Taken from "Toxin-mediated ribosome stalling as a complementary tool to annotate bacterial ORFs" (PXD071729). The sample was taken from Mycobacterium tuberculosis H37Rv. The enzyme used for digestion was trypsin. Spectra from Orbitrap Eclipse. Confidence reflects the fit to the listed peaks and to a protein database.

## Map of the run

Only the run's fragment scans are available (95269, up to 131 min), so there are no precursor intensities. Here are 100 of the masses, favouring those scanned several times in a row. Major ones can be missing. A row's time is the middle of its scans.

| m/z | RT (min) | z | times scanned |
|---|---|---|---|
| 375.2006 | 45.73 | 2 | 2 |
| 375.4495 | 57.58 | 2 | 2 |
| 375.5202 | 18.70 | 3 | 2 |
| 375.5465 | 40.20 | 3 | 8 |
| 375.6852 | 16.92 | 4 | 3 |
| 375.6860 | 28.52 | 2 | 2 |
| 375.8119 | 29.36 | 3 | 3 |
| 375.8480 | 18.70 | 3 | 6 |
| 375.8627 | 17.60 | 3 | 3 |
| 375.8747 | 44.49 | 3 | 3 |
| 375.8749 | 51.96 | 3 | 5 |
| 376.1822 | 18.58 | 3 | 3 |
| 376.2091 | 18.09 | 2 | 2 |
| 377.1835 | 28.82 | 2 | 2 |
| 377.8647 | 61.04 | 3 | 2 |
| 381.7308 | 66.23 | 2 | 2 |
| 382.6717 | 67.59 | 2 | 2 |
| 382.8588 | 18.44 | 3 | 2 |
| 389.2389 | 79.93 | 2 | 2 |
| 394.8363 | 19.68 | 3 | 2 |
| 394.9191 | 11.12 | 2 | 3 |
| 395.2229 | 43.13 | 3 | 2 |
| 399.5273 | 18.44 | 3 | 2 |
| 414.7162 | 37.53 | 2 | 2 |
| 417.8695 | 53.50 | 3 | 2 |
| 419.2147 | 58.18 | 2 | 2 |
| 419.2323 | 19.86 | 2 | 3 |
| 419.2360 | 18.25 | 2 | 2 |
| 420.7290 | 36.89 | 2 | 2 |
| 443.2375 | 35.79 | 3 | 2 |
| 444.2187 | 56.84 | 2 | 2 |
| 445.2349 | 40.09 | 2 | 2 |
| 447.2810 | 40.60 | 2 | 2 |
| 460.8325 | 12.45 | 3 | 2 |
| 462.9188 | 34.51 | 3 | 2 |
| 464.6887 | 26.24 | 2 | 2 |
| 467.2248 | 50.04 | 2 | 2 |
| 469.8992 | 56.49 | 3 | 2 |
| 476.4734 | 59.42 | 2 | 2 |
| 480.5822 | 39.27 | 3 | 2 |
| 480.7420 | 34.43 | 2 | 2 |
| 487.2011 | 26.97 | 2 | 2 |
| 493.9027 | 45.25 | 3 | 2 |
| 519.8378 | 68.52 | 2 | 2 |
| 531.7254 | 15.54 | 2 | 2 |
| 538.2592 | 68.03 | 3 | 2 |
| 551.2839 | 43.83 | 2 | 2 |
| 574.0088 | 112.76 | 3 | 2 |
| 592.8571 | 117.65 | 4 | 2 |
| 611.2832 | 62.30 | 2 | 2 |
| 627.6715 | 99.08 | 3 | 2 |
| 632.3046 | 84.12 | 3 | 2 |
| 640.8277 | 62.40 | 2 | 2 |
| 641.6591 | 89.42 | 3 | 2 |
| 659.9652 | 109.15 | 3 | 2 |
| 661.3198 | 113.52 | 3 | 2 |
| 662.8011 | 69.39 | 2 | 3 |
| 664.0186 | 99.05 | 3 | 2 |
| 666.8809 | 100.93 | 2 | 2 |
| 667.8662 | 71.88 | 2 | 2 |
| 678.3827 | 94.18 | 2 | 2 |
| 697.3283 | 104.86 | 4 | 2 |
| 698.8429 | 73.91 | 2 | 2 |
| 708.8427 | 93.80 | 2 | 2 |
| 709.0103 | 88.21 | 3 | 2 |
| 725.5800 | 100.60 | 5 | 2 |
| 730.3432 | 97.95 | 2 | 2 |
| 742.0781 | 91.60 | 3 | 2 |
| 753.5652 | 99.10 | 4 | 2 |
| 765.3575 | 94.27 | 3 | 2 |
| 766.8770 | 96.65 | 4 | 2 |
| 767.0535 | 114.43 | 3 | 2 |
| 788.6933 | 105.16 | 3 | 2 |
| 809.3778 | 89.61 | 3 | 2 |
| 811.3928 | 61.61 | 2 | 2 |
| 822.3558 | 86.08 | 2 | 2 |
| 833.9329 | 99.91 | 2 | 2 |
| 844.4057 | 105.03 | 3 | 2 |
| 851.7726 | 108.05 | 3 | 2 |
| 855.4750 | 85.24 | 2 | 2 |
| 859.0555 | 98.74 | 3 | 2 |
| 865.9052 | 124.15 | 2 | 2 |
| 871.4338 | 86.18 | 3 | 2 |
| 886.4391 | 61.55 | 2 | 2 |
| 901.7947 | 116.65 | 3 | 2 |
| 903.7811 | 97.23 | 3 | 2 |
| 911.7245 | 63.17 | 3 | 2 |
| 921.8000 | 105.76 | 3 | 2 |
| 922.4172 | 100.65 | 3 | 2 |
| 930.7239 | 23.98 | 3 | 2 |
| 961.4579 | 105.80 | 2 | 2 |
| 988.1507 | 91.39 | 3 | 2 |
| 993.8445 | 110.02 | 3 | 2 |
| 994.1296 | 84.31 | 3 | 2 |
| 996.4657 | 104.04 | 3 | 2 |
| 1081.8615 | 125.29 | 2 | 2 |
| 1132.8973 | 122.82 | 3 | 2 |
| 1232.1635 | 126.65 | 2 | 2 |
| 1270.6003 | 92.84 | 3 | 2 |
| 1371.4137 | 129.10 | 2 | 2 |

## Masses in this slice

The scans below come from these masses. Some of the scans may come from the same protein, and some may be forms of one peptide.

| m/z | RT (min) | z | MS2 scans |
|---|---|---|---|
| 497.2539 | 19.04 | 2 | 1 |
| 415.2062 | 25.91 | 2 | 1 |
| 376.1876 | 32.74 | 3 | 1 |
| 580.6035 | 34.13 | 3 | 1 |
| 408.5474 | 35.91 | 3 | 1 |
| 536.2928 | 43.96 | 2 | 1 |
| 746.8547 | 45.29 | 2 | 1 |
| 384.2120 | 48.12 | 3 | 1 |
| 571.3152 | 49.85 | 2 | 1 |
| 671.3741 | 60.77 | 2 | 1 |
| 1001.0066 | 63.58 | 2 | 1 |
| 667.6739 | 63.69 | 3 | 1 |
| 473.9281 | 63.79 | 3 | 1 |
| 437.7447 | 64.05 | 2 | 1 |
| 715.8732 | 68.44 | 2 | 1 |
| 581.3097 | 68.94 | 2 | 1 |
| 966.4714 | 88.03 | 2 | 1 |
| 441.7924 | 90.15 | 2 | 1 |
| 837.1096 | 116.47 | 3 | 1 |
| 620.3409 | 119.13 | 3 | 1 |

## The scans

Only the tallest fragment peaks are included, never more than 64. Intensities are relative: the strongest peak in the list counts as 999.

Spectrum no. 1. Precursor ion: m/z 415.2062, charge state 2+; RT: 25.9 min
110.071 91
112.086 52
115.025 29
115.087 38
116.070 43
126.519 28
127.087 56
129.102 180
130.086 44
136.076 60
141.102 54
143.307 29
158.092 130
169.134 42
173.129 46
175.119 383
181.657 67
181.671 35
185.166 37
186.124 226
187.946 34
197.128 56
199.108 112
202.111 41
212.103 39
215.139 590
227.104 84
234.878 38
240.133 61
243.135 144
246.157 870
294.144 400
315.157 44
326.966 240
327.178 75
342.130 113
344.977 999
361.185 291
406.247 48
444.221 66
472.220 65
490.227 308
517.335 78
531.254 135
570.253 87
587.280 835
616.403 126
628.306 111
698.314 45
Peak labels:
Imm-R-NH3: 112.09
y1-NH3+: 158.09
y1+: 175.12
internal EP-CO: 199.11
a2+: 215.14
internal EP: 227.10
b2+: 243.14
y2+: 246.16
y5++: 294.14
internal PED: 342.13
y3+: 361.19
y4-H2O+: 472.22
y4+: 490.23
y5-NH3+: 570.25
y5+: 587.28
y6-H2O+: 698.31
Top hit: LEPEDAR
Match probability: 99%

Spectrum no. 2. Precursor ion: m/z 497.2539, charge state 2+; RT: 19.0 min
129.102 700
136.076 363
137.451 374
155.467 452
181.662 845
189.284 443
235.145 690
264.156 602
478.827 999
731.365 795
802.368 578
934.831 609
Peak labels:
Imm-Y: 136.08
a2+: 235.15
y6+: 731.37
b7-NH3+: 802.37
Top hit: YVPEKDSR
Match probability: 50%

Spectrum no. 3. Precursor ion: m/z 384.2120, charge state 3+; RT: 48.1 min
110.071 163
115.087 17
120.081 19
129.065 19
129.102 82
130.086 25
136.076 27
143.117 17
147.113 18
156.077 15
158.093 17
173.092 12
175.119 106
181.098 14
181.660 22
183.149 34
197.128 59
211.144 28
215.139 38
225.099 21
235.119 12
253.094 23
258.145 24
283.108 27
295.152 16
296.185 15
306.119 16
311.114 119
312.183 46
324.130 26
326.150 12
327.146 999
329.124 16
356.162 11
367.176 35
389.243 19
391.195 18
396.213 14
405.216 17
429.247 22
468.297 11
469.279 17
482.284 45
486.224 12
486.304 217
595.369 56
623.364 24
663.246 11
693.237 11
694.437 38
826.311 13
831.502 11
Peak labels:
Imm-H: 110.07
y1-NH3+: 158.09
y1+: 175.12
a2+: 215.14
y5++: 312.18
internal ADH: 324.13
y7-H2O++: 396.21
y7++: 405.22
y4-H2O+: 468.30
y4-NH3+: 469.28
y4+: 486.30
y5+: 623.36
Top hit: ELVADHPTLR
Match probability: 90%

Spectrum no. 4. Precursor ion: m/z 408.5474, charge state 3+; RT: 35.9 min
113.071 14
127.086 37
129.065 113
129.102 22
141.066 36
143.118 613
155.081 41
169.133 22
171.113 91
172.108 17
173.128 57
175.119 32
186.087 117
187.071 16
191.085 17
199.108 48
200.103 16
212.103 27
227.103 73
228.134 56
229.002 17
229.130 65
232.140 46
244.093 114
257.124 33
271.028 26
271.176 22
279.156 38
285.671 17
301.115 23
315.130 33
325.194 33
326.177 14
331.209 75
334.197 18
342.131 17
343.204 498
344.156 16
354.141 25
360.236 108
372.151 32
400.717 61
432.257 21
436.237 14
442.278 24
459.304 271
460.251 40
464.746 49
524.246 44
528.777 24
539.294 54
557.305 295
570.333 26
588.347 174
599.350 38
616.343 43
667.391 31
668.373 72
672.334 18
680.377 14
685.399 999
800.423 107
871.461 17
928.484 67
Peak labels:
b2-H2O+: 141.07
y1+: 175.12
y5++: 279.16
y4+: 460.25
y8++: 464.75
y5-H2O+: 539.29
y5+: 557.31
y8+: 928.48
Top hit: SAHSQRPAVDR
Match probability: 90%

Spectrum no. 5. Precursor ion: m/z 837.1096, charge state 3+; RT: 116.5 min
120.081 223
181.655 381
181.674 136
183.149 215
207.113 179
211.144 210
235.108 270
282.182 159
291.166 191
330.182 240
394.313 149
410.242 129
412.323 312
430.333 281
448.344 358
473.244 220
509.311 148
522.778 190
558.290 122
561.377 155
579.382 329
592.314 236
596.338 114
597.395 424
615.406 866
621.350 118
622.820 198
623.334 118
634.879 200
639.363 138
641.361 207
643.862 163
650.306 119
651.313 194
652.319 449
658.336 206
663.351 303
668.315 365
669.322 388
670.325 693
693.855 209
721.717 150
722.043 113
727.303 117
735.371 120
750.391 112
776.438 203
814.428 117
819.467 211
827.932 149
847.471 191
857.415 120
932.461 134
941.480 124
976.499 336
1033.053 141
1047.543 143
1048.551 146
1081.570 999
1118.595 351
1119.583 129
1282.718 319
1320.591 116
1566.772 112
Peak labels:
Imm-F: 120.08
a2+: 207.11
b2+: 235.11
internal PLA: 282.18
y3+: 291.17
b3-H2O+: 330.18
internal PLAQ: 410.24
internal PLAQV: 509.31
y6+: 592.31
internal PLAQVS: 596.34
y14-NH3++: 658.34
y7+: 663.35
y15++: 735.37
y8+: 776.44
y9+: 847.47
y19-NH3++: 932.46
y20++: 976.50
y21++: 1033.05
y11+: 1047.54
y11+ iso1: 1048.55
y22++: 1081.57
y12+: 1118.60
Top hit: FSIPLAQVSPHDVAEAAIAGMLSGK
Match probability: 99%

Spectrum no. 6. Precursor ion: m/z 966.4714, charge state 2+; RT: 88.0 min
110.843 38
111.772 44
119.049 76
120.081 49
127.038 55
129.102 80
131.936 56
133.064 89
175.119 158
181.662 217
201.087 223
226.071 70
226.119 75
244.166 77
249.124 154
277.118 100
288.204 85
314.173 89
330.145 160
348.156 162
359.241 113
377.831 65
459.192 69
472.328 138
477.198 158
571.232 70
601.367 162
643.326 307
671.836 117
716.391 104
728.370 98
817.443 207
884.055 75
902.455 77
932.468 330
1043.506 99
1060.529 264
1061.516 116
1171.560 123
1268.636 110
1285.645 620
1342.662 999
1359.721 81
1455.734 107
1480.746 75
Peak labels:
Imm-F: 120.08
y1+: 175.12
internal AE: 201.09
internal PQ: 226.12
a2+: 249.12
b2+: 277.12
y2+: 288.20
internal AEL: 314.17
b3-H2O+: 330.15
b3+: 348.16
y3+: 359.24
b4-H2O+: 459.19
y4+: 472.33
b4+: 477.20
y5+: 601.37
y11++: 643.33
y12++: 671.84
y6+: 716.39
y13++: 728.37
y7+: 817.44
y8+: 932.47
y9-NH3+: 1043.51
y9+: 1060.53
y10-NH3+: 1171.56
y11+: 1285.65
y12+: 1342.66
y13+: 1455.73
Top hit: EFAELGPQQDTDELAIR
Match probability: 99%

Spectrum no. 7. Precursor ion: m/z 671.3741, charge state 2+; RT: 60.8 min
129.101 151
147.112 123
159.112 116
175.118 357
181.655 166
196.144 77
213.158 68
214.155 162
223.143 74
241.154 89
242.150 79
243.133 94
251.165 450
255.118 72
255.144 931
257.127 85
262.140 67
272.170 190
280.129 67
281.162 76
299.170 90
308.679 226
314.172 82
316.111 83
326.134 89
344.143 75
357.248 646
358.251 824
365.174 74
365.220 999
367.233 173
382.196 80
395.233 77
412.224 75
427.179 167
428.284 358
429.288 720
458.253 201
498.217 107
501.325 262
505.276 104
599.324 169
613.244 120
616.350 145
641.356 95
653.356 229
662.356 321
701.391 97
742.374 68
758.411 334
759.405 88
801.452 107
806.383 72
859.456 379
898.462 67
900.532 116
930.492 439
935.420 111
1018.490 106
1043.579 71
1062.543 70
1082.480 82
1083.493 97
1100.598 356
Peak labels:
y1+: 175.12
a2+: 214.16
b2+: 242.15
b3-H2O+: 281.16
b3+: 299.17
b7+: 641.36
y6+: 701.39
y7+: 758.41
y8+: 859.46
y9+: 930.49
y10+: 1043.58
y11+: 1100.60
Top hit: QLGIATGPVTTQR
Match probability: 90%

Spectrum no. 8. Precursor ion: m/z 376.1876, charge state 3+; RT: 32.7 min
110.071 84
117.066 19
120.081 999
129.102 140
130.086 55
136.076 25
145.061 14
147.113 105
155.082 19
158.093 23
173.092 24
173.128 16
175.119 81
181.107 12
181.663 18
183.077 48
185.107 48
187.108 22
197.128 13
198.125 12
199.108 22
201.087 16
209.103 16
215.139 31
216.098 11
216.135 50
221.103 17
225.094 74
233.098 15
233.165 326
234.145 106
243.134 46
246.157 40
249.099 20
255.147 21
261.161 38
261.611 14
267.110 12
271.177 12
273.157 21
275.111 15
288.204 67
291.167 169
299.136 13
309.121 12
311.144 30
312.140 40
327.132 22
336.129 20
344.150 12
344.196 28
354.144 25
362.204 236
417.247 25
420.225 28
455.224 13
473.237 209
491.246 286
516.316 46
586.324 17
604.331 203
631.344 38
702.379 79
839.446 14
Peak labels:
Imm-H: 110.07
y1-NH3+: 158.09
y1+: 175.12
y2-NH3+: 271.18
y2+: 288.20
y3+: 417.25
y7++: 420.23
y4+: 516.32
y5+: 631.34
y6+: 702.38
y7+: 839.45
Top hit: ASEHADVEIR
Match probability: 90%
Likely interfering peptide: FLEAGSK [z=2] - y1+ 147.11, y2+ 234.15, b2+ 261.16, y3+ 291.17, y4+ 362.20, y5+ 491.25, y6+ 604.33

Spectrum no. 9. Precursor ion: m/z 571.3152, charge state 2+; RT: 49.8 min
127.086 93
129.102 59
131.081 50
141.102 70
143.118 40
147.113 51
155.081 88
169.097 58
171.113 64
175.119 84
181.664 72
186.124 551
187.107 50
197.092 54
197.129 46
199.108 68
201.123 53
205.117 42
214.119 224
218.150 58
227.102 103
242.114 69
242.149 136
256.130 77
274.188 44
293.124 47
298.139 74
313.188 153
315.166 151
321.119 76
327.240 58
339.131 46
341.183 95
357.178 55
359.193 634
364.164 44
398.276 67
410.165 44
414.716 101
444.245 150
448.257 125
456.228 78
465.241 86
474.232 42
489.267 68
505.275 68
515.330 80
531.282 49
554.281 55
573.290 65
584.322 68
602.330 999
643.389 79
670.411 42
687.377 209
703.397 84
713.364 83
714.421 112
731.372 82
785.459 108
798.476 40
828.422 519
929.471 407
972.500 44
Peak labels:
y1-H2O+: 129.10
a2+: 131.08
y1+: 147.11
y2-NH3+: 201.12
y2+: 218.15
y4+: 444.25
y6+: 670.41
y7+: 798.48
Top hit: SANAQIIPEAK
Match probability: 90%
Likely interfering peptide: NVTPEPGPGFK [z=2] - b2+ 214.12, b3+ 315.17, y4+ 448.26, y5+ 505.28, y6+ 602.33, y7+ 731.37, y8+ 828.42, y9+ 929.47

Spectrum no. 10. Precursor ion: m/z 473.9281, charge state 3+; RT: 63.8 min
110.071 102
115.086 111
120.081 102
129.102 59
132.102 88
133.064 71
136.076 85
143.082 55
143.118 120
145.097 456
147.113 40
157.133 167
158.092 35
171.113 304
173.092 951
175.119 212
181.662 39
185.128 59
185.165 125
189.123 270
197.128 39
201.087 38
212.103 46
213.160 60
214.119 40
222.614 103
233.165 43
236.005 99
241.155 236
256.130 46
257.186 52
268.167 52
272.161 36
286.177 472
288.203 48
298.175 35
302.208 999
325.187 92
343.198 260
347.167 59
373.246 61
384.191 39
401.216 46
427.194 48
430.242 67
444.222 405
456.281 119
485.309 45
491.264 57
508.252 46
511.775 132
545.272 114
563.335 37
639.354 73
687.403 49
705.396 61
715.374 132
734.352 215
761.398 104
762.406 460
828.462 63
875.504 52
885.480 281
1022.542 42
Peak labels:
Imm-H: 110.07
a2+: 115.09
b2+: 143.08
y1-NH3+: 158.09
y1+: 175.12
b3+: 214.12
y4++: 222.61
internal TPG: 256.13
internal GIT: 272.16
y3+: 347.17
y4-NH3+: 427.19
y4+: 444.22
y10++: 511.78
y5+: 545.27
y13++: 639.35
b8-H2O+: 687.40
b8+: 705.40
y7+: 715.37
y8+: 828.46
b10+: 875.50
y9+: 885.48
y10+: 1022.54
Top hit: AAAALHGLGITPGDR
Match probability: 99%

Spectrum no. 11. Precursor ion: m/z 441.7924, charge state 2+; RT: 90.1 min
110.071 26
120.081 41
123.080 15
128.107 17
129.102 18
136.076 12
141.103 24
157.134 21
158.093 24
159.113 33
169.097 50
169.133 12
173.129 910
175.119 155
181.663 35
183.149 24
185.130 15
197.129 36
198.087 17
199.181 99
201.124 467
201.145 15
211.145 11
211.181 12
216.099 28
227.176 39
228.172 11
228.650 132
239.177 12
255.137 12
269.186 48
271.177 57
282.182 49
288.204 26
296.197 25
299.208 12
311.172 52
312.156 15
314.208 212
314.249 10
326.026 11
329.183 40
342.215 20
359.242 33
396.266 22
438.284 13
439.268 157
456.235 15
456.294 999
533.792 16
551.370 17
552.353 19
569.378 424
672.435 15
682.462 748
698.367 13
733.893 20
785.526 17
Peak labels:
internal PA-CO: 141.10
internal AI-CO: 157.13
y1-NH3+: 158.09
internal PA: 169.10
a2+: 173.13
y1+: 175.12
internal LP-CO: 183.15
internal AI: 185.13
internal LL-CO: 199.18
b2+: 201.12
internal LP: 211.15
internal LL: 227.18
y4++: 228.65
y2-NH3+: 271.18
internal LPA: 282.18
y2+: 288.20
b3-H2O+: 296.20
b3+: 314.21
y3-NH3+: 342.22
y3+: 359.24
y4-H2O+: 438.28
y4-NH3+: 439.27
y4+: 456.29
y5-NH3+: 552.35
y5+: 569.38
y6+: 682.46
Top hit: SLLLPAIR
Match probability: 99%

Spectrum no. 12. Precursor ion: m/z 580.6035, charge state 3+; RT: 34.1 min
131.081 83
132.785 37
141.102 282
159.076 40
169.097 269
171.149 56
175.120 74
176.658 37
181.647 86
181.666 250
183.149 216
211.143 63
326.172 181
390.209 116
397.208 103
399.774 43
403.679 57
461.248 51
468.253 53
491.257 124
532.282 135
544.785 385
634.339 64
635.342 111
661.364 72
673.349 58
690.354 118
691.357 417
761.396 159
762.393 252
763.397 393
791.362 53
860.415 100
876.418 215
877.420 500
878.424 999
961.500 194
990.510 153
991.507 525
Peak labels:
a2+: 131.08
b2+: 159.08
y1+: 175.12
y4+: 390.21
y5+: 491.26
y7+: 661.36
y16++: 791.36
Top hit: SAPAAHDENADGITGGTR
Match probability: 90%
Likely interfering peptide: APIDAGTAASQR [z=2] - b2+ 169.10, b4+ 397.21, y4+ 461.25, y5+ 532.28, y7+ 690.35, y8+ 761.40, y9+ 876.42

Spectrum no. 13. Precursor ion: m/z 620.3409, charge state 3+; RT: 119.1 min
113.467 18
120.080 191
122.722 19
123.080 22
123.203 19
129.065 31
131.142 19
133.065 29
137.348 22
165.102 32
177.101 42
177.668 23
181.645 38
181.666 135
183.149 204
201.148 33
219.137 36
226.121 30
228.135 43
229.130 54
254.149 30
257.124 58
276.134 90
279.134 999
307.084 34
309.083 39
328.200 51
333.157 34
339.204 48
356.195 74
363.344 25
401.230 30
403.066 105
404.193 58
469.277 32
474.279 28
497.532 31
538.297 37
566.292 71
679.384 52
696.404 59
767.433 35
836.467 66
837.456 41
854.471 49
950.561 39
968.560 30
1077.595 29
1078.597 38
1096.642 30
Peak labels:
Imm-F: 120.08
b2+: 129.07
internal QP: 226.12
internal LN: 228.14
a4+: 229.13
b4+: 257.12
internal FQ: 276.13
y2+: 279.13
a5+: 328.20
internal GFQ: 333.16
internal QPI: 339.20
b5+: 356.20
internal AGFQ: 404.19
b6+: 469.28
b7-NH3+: 566.29
b8-NH3+: 679.38
b8+: 696.40
b9+: 767.43
b10-H2O+: 836.47
b10-NH3+: 837.46
b10+: 854.47
b13-H2O+: 1077.60
b13-NH3+: 1078.60
Top hit: GAGAVLNIASIAGFQPIPY
Match probability: 90%

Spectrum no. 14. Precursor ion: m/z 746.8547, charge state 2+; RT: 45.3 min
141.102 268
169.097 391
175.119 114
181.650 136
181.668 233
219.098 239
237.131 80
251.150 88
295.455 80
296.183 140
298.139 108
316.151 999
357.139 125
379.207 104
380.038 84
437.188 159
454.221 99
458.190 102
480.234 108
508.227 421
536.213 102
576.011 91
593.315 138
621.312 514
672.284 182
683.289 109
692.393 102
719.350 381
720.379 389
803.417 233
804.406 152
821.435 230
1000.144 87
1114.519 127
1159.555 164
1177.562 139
Peak labels:
internal PA-CO: 141.10
internal PA: 169.10
y2+: 219.10
y3-H2O+: 298.14
y3+: 316.15
internal PDGS: 357.14
internal GHAI: 379.21
b4+: 437.19
a5+: 480.23
b5+: 508.23
a6+: 593.32
b6+: 621.31
y7+: 672.28
b7+: 720.38
b8-H2O+: 803.42
b8-NH3+: 804.41
b8+: 821.44
b12-H2O+: 1159.56
b12+: 1177.56
Top hit: NQGHAIVTPDGSPAE
Match probability: 99%

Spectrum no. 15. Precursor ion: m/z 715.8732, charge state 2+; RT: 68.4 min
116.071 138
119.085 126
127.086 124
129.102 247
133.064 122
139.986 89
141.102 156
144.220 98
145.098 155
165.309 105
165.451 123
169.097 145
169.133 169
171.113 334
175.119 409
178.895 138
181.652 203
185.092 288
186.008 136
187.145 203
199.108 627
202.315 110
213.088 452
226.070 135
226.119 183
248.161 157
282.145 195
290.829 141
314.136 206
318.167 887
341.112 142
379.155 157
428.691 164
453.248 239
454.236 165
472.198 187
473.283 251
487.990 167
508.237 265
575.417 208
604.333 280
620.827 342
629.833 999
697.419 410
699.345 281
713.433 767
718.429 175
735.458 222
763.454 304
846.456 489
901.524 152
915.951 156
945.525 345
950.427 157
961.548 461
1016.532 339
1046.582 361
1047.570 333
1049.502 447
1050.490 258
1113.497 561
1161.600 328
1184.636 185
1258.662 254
Peak labels:
y1-H2O+: 129.10
a2+: 145.10
y2+: 248.16
internal PDT: 314.14
y5+: 604.33
y11-H2O++: 620.83
y11++: 629.83
y7+: 846.46
y8+: 945.53
y9+: 1046.58
y10+: 1161.60
y11+: 1258.66
Top hit: TAPDTVEINLETK
Match probability: 99%

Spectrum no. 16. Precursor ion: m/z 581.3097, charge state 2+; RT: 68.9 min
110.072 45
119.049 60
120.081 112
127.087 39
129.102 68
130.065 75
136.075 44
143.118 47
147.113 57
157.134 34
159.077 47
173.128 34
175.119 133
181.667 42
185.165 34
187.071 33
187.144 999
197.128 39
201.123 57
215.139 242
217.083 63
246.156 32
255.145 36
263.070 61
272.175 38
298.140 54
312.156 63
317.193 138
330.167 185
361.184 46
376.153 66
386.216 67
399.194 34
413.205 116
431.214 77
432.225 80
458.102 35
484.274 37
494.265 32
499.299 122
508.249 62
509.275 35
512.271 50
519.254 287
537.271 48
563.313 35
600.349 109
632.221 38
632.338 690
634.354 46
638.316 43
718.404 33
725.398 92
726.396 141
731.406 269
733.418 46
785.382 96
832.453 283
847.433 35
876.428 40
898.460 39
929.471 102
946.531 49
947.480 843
Peak labels:
internal DA-CO: 159.08
internal TV-CO: 173.13
y1+: 175.12
internal DA: 187.07
a2+: 187.14
b2-H2O+: 197.13
internal TV: 201.12
b2+: 215.14
internal DT: 217.08
y2+: 246.16
b3-H2O+: 312.16
y3+: 317.19
b3+: 330.17
b4-H2O+: 413.21
b4+: 431.21
y4+: 432.23
b5-H2O+: 512.27
y5+: 519.25
y6+: 632.34
y7+: 731.41
y8+: 832.45
b9-H2O+: 898.46
y9-H2O+: 929.47
y9+: 947.48
Top hit: TLDTVLSDAAR
Match probability: 99%

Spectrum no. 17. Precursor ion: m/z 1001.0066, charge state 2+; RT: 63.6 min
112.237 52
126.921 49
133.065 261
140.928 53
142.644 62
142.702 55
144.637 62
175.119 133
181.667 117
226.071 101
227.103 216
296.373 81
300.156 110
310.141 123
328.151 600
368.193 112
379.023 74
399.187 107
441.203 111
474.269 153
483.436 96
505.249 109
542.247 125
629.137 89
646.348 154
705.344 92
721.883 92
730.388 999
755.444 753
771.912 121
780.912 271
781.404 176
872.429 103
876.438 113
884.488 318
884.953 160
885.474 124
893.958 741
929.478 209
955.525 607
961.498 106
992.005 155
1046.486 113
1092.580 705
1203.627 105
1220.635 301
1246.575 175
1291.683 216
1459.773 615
Peak labels:
y1+: 175.12
internal PE: 227.10
internal AVE: 300.16
internal PET-H2O: 310.14
internal PET: 328.15
internal PAAQ: 368.19
internal APET: 399.19
b4+: 441.20
y4+: 474.27
b5+: 542.25
y12++: 646.35
y14-NH3++: 721.88
y14++: 730.39
y7+: 755.44
y15-H2O++: 771.91
y15++: 780.91
y8+: 884.49
y17-H2O++: 884.95
y17++: 893.96
y18++: 929.48
y9+: 955.53
precursor-H2O++: 992.01
b10+: 1046.49
y10+: 1092.58
y11-NH3+: 1203.63
y11+: 1220.64
b12+: 1246.58
y12+: 1291.68
y14+: 1459.77
Top hit: [Acetyl]-TAPETPAAQHAEPAIAVER
Match probability: 99%

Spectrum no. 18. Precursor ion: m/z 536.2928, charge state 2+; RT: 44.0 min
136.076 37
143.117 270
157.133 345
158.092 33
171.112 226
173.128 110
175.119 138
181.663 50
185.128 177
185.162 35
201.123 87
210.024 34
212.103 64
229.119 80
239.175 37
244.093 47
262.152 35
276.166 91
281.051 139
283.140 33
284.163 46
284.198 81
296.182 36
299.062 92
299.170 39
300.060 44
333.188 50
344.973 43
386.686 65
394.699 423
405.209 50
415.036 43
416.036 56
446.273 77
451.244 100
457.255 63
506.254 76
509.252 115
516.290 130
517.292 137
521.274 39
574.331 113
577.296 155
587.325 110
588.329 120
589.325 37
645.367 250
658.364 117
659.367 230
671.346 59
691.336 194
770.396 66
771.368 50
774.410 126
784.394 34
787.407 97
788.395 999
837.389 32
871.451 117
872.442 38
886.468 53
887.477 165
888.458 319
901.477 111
Peak labels:
a2+: 143.12
y1-NH3+: 158.09
b2+: 171.11
y1+: 175.12
internal PN: 212.10
y2+: 276.17
internal PNA: 283.14
b3+: 284.20
y7++: 394.70
y3+: 405.21
y8++: 451.24
y4+: 506.25
y5+: 577.30
y6+: 691.34
y7-NH3+: 771.37
y7+: 788.40
y8+: 901.48
Top hit: AVLPNATETR
Match probability: 99%
Likely interfering peptide: ALNEAQLASR [z=2] - b2+ 185.13, y2+ 262.15, b3+ 299.17, y3+ 333.19, y4+ 446.27, y5+ 574.33, y6+ 645.37, y7+ 774.41, y8+ 888.46

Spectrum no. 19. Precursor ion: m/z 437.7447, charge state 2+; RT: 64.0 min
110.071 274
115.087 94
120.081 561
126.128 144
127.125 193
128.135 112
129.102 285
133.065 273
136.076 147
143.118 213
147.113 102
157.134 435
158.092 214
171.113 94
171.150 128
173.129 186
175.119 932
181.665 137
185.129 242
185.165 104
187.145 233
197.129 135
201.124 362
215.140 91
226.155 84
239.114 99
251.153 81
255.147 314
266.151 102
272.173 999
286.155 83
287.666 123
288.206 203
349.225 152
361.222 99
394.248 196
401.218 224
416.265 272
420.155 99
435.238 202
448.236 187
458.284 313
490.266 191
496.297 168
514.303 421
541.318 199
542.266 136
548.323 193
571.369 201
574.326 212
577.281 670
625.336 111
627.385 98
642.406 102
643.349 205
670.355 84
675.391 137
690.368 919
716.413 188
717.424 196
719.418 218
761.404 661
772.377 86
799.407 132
Peak labels:
a2+: 157.13
y1-NH3+: 158.09
y1+: 175.12
b2+: 185.13
y2+: 288.21
y3+: 448.24
y4+: 577.28
y5+: 690.37
y6+: 761.40
Top hit: LAIEC[Carbamidomethyl]LR
Match probability: 99%

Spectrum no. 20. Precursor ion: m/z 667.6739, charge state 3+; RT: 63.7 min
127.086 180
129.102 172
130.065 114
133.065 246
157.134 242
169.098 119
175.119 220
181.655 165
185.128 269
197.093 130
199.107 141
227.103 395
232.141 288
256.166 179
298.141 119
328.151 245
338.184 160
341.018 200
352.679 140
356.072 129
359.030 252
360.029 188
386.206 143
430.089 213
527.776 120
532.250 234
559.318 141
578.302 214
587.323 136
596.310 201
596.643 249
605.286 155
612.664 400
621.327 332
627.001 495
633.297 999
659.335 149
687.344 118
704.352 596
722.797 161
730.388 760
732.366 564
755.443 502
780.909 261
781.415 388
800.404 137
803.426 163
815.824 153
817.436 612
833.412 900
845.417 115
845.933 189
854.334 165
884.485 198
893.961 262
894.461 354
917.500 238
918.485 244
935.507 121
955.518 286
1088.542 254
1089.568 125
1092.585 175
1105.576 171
Same neutral mass as scan 17, in a different charge state and at about the same time. The peaks in common include that scan's y1+, y7+, y8+, y9+, y10+, y14++, y15++ and y17++.
Peak labels:
y1+: 175.12
b2-H2O+: 197.09
y3-NH3+: 386.21
y17+++: 596.31
y17+++ iso1: 596.64
y14++: 730.39
y7+: 755.44
y15++: 780.91
y15++ iso1: 781.42
y8+: 884.49
y17++: 893.96
y17++ iso1: 894.46
y9+: 955.52
y10+: 1092.59
Top hit: [Acetyl]-TAPETPAAQHAEPAIAVER
Match probability: 99%

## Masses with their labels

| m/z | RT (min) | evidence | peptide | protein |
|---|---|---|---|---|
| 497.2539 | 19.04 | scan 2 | YVPEKDSR (uncertain) | thyX, if the peptide is right |
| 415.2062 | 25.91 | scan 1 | LEPEDAR | mbtA |
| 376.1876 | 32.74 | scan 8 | ASEHADVEIR | thyX |
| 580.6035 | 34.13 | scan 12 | SAPAAHDENADGITGGTR | Rv2275 |
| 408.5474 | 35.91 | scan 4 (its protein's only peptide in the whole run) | SAHSQRPAVDR | Uncharacterized protein (A0A655J045) (rests on one peptide) |
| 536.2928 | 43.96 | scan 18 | AVLPNATETR | thyX |
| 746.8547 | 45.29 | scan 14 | NQGHAIVTPDGSPAE | Rv2275 |
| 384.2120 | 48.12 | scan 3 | ELVADHPTLR | mbtA |
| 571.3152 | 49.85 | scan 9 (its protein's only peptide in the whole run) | SANAQIIPEAK | Conserved hypothetical Mce associated protein (I6YGA5) (rests on one peptide) |
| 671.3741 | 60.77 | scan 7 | QLGIATGPVTTQR | mbtA |
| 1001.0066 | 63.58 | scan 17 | [Acetyl]-TAPETPAAQHAEPAIAVER | Rv1342c |
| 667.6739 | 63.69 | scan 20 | [Acetyl]-TAPETPAAQHAEPAIAVER | Rv1342c |
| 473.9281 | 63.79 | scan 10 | AAAALHGLGITPGDR | mbtA |
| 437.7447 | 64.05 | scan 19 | LAIEC[Carbamidomethyl]LR | thyX |
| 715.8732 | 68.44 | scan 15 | TAPDTVEINLETK | Probable conserved membrane protein (I6YG92) |
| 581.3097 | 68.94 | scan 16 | TLDTVLSDAAR | mbtA |
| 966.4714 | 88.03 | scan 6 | EFAELGPQQDTDELAIR | Probable conserved membrane protein (I6YG92) |
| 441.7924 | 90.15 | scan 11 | SLLLPAIR | Possible ketoacyl reductase (Q10782) |
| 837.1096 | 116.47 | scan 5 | FSIPLAQVSPHDVAEAAIAGMLSGK | Possible ketoacyl reductase (Q10782) |
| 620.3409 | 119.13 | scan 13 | GAGAVLNIASIAGFQPIPY | Possible ketoacyl reductase (Q10782) |

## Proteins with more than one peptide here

- Scans 1, 3, 7, 10 and 16: 5 peptides of Salicyl-AMP ligase / salicyl-S-ArCP synthetase (mbtA, P71716). These scans cover residues 41-51, 83-97, 163-172, 333-339 and 551-563 of its 565 residues.
- Scans 5, 11 and 13: 3 peptides of Possible ketoacyl reductase (Rv1544, Q10782). These scans cover residues 135-153, 203-227 and 249-256 of its 267 residues.
- Scans 6 and 15: 2 peptides of Probable conserved membrane protein (Rv3482c, I6YG92). These scans cover residues 165-181 and 204-216 of its 260 residues.
- Scans 8, 18 and 19: 3 peptides of Flavin-dependent thymidylate synthase (thyX, P9WG57). These scans cover residues 173-182, 200-209 and 211-217 of its 250 residues. Scan 2 may belong here too.
- Scans 12 and 14: 2 peptides of Cyclo(L-tyrosyl-L-tyrosyl) synthase (Rv2275, P9WPF9). These scans cover residues 23-40 and 275-289 of its 289 residues.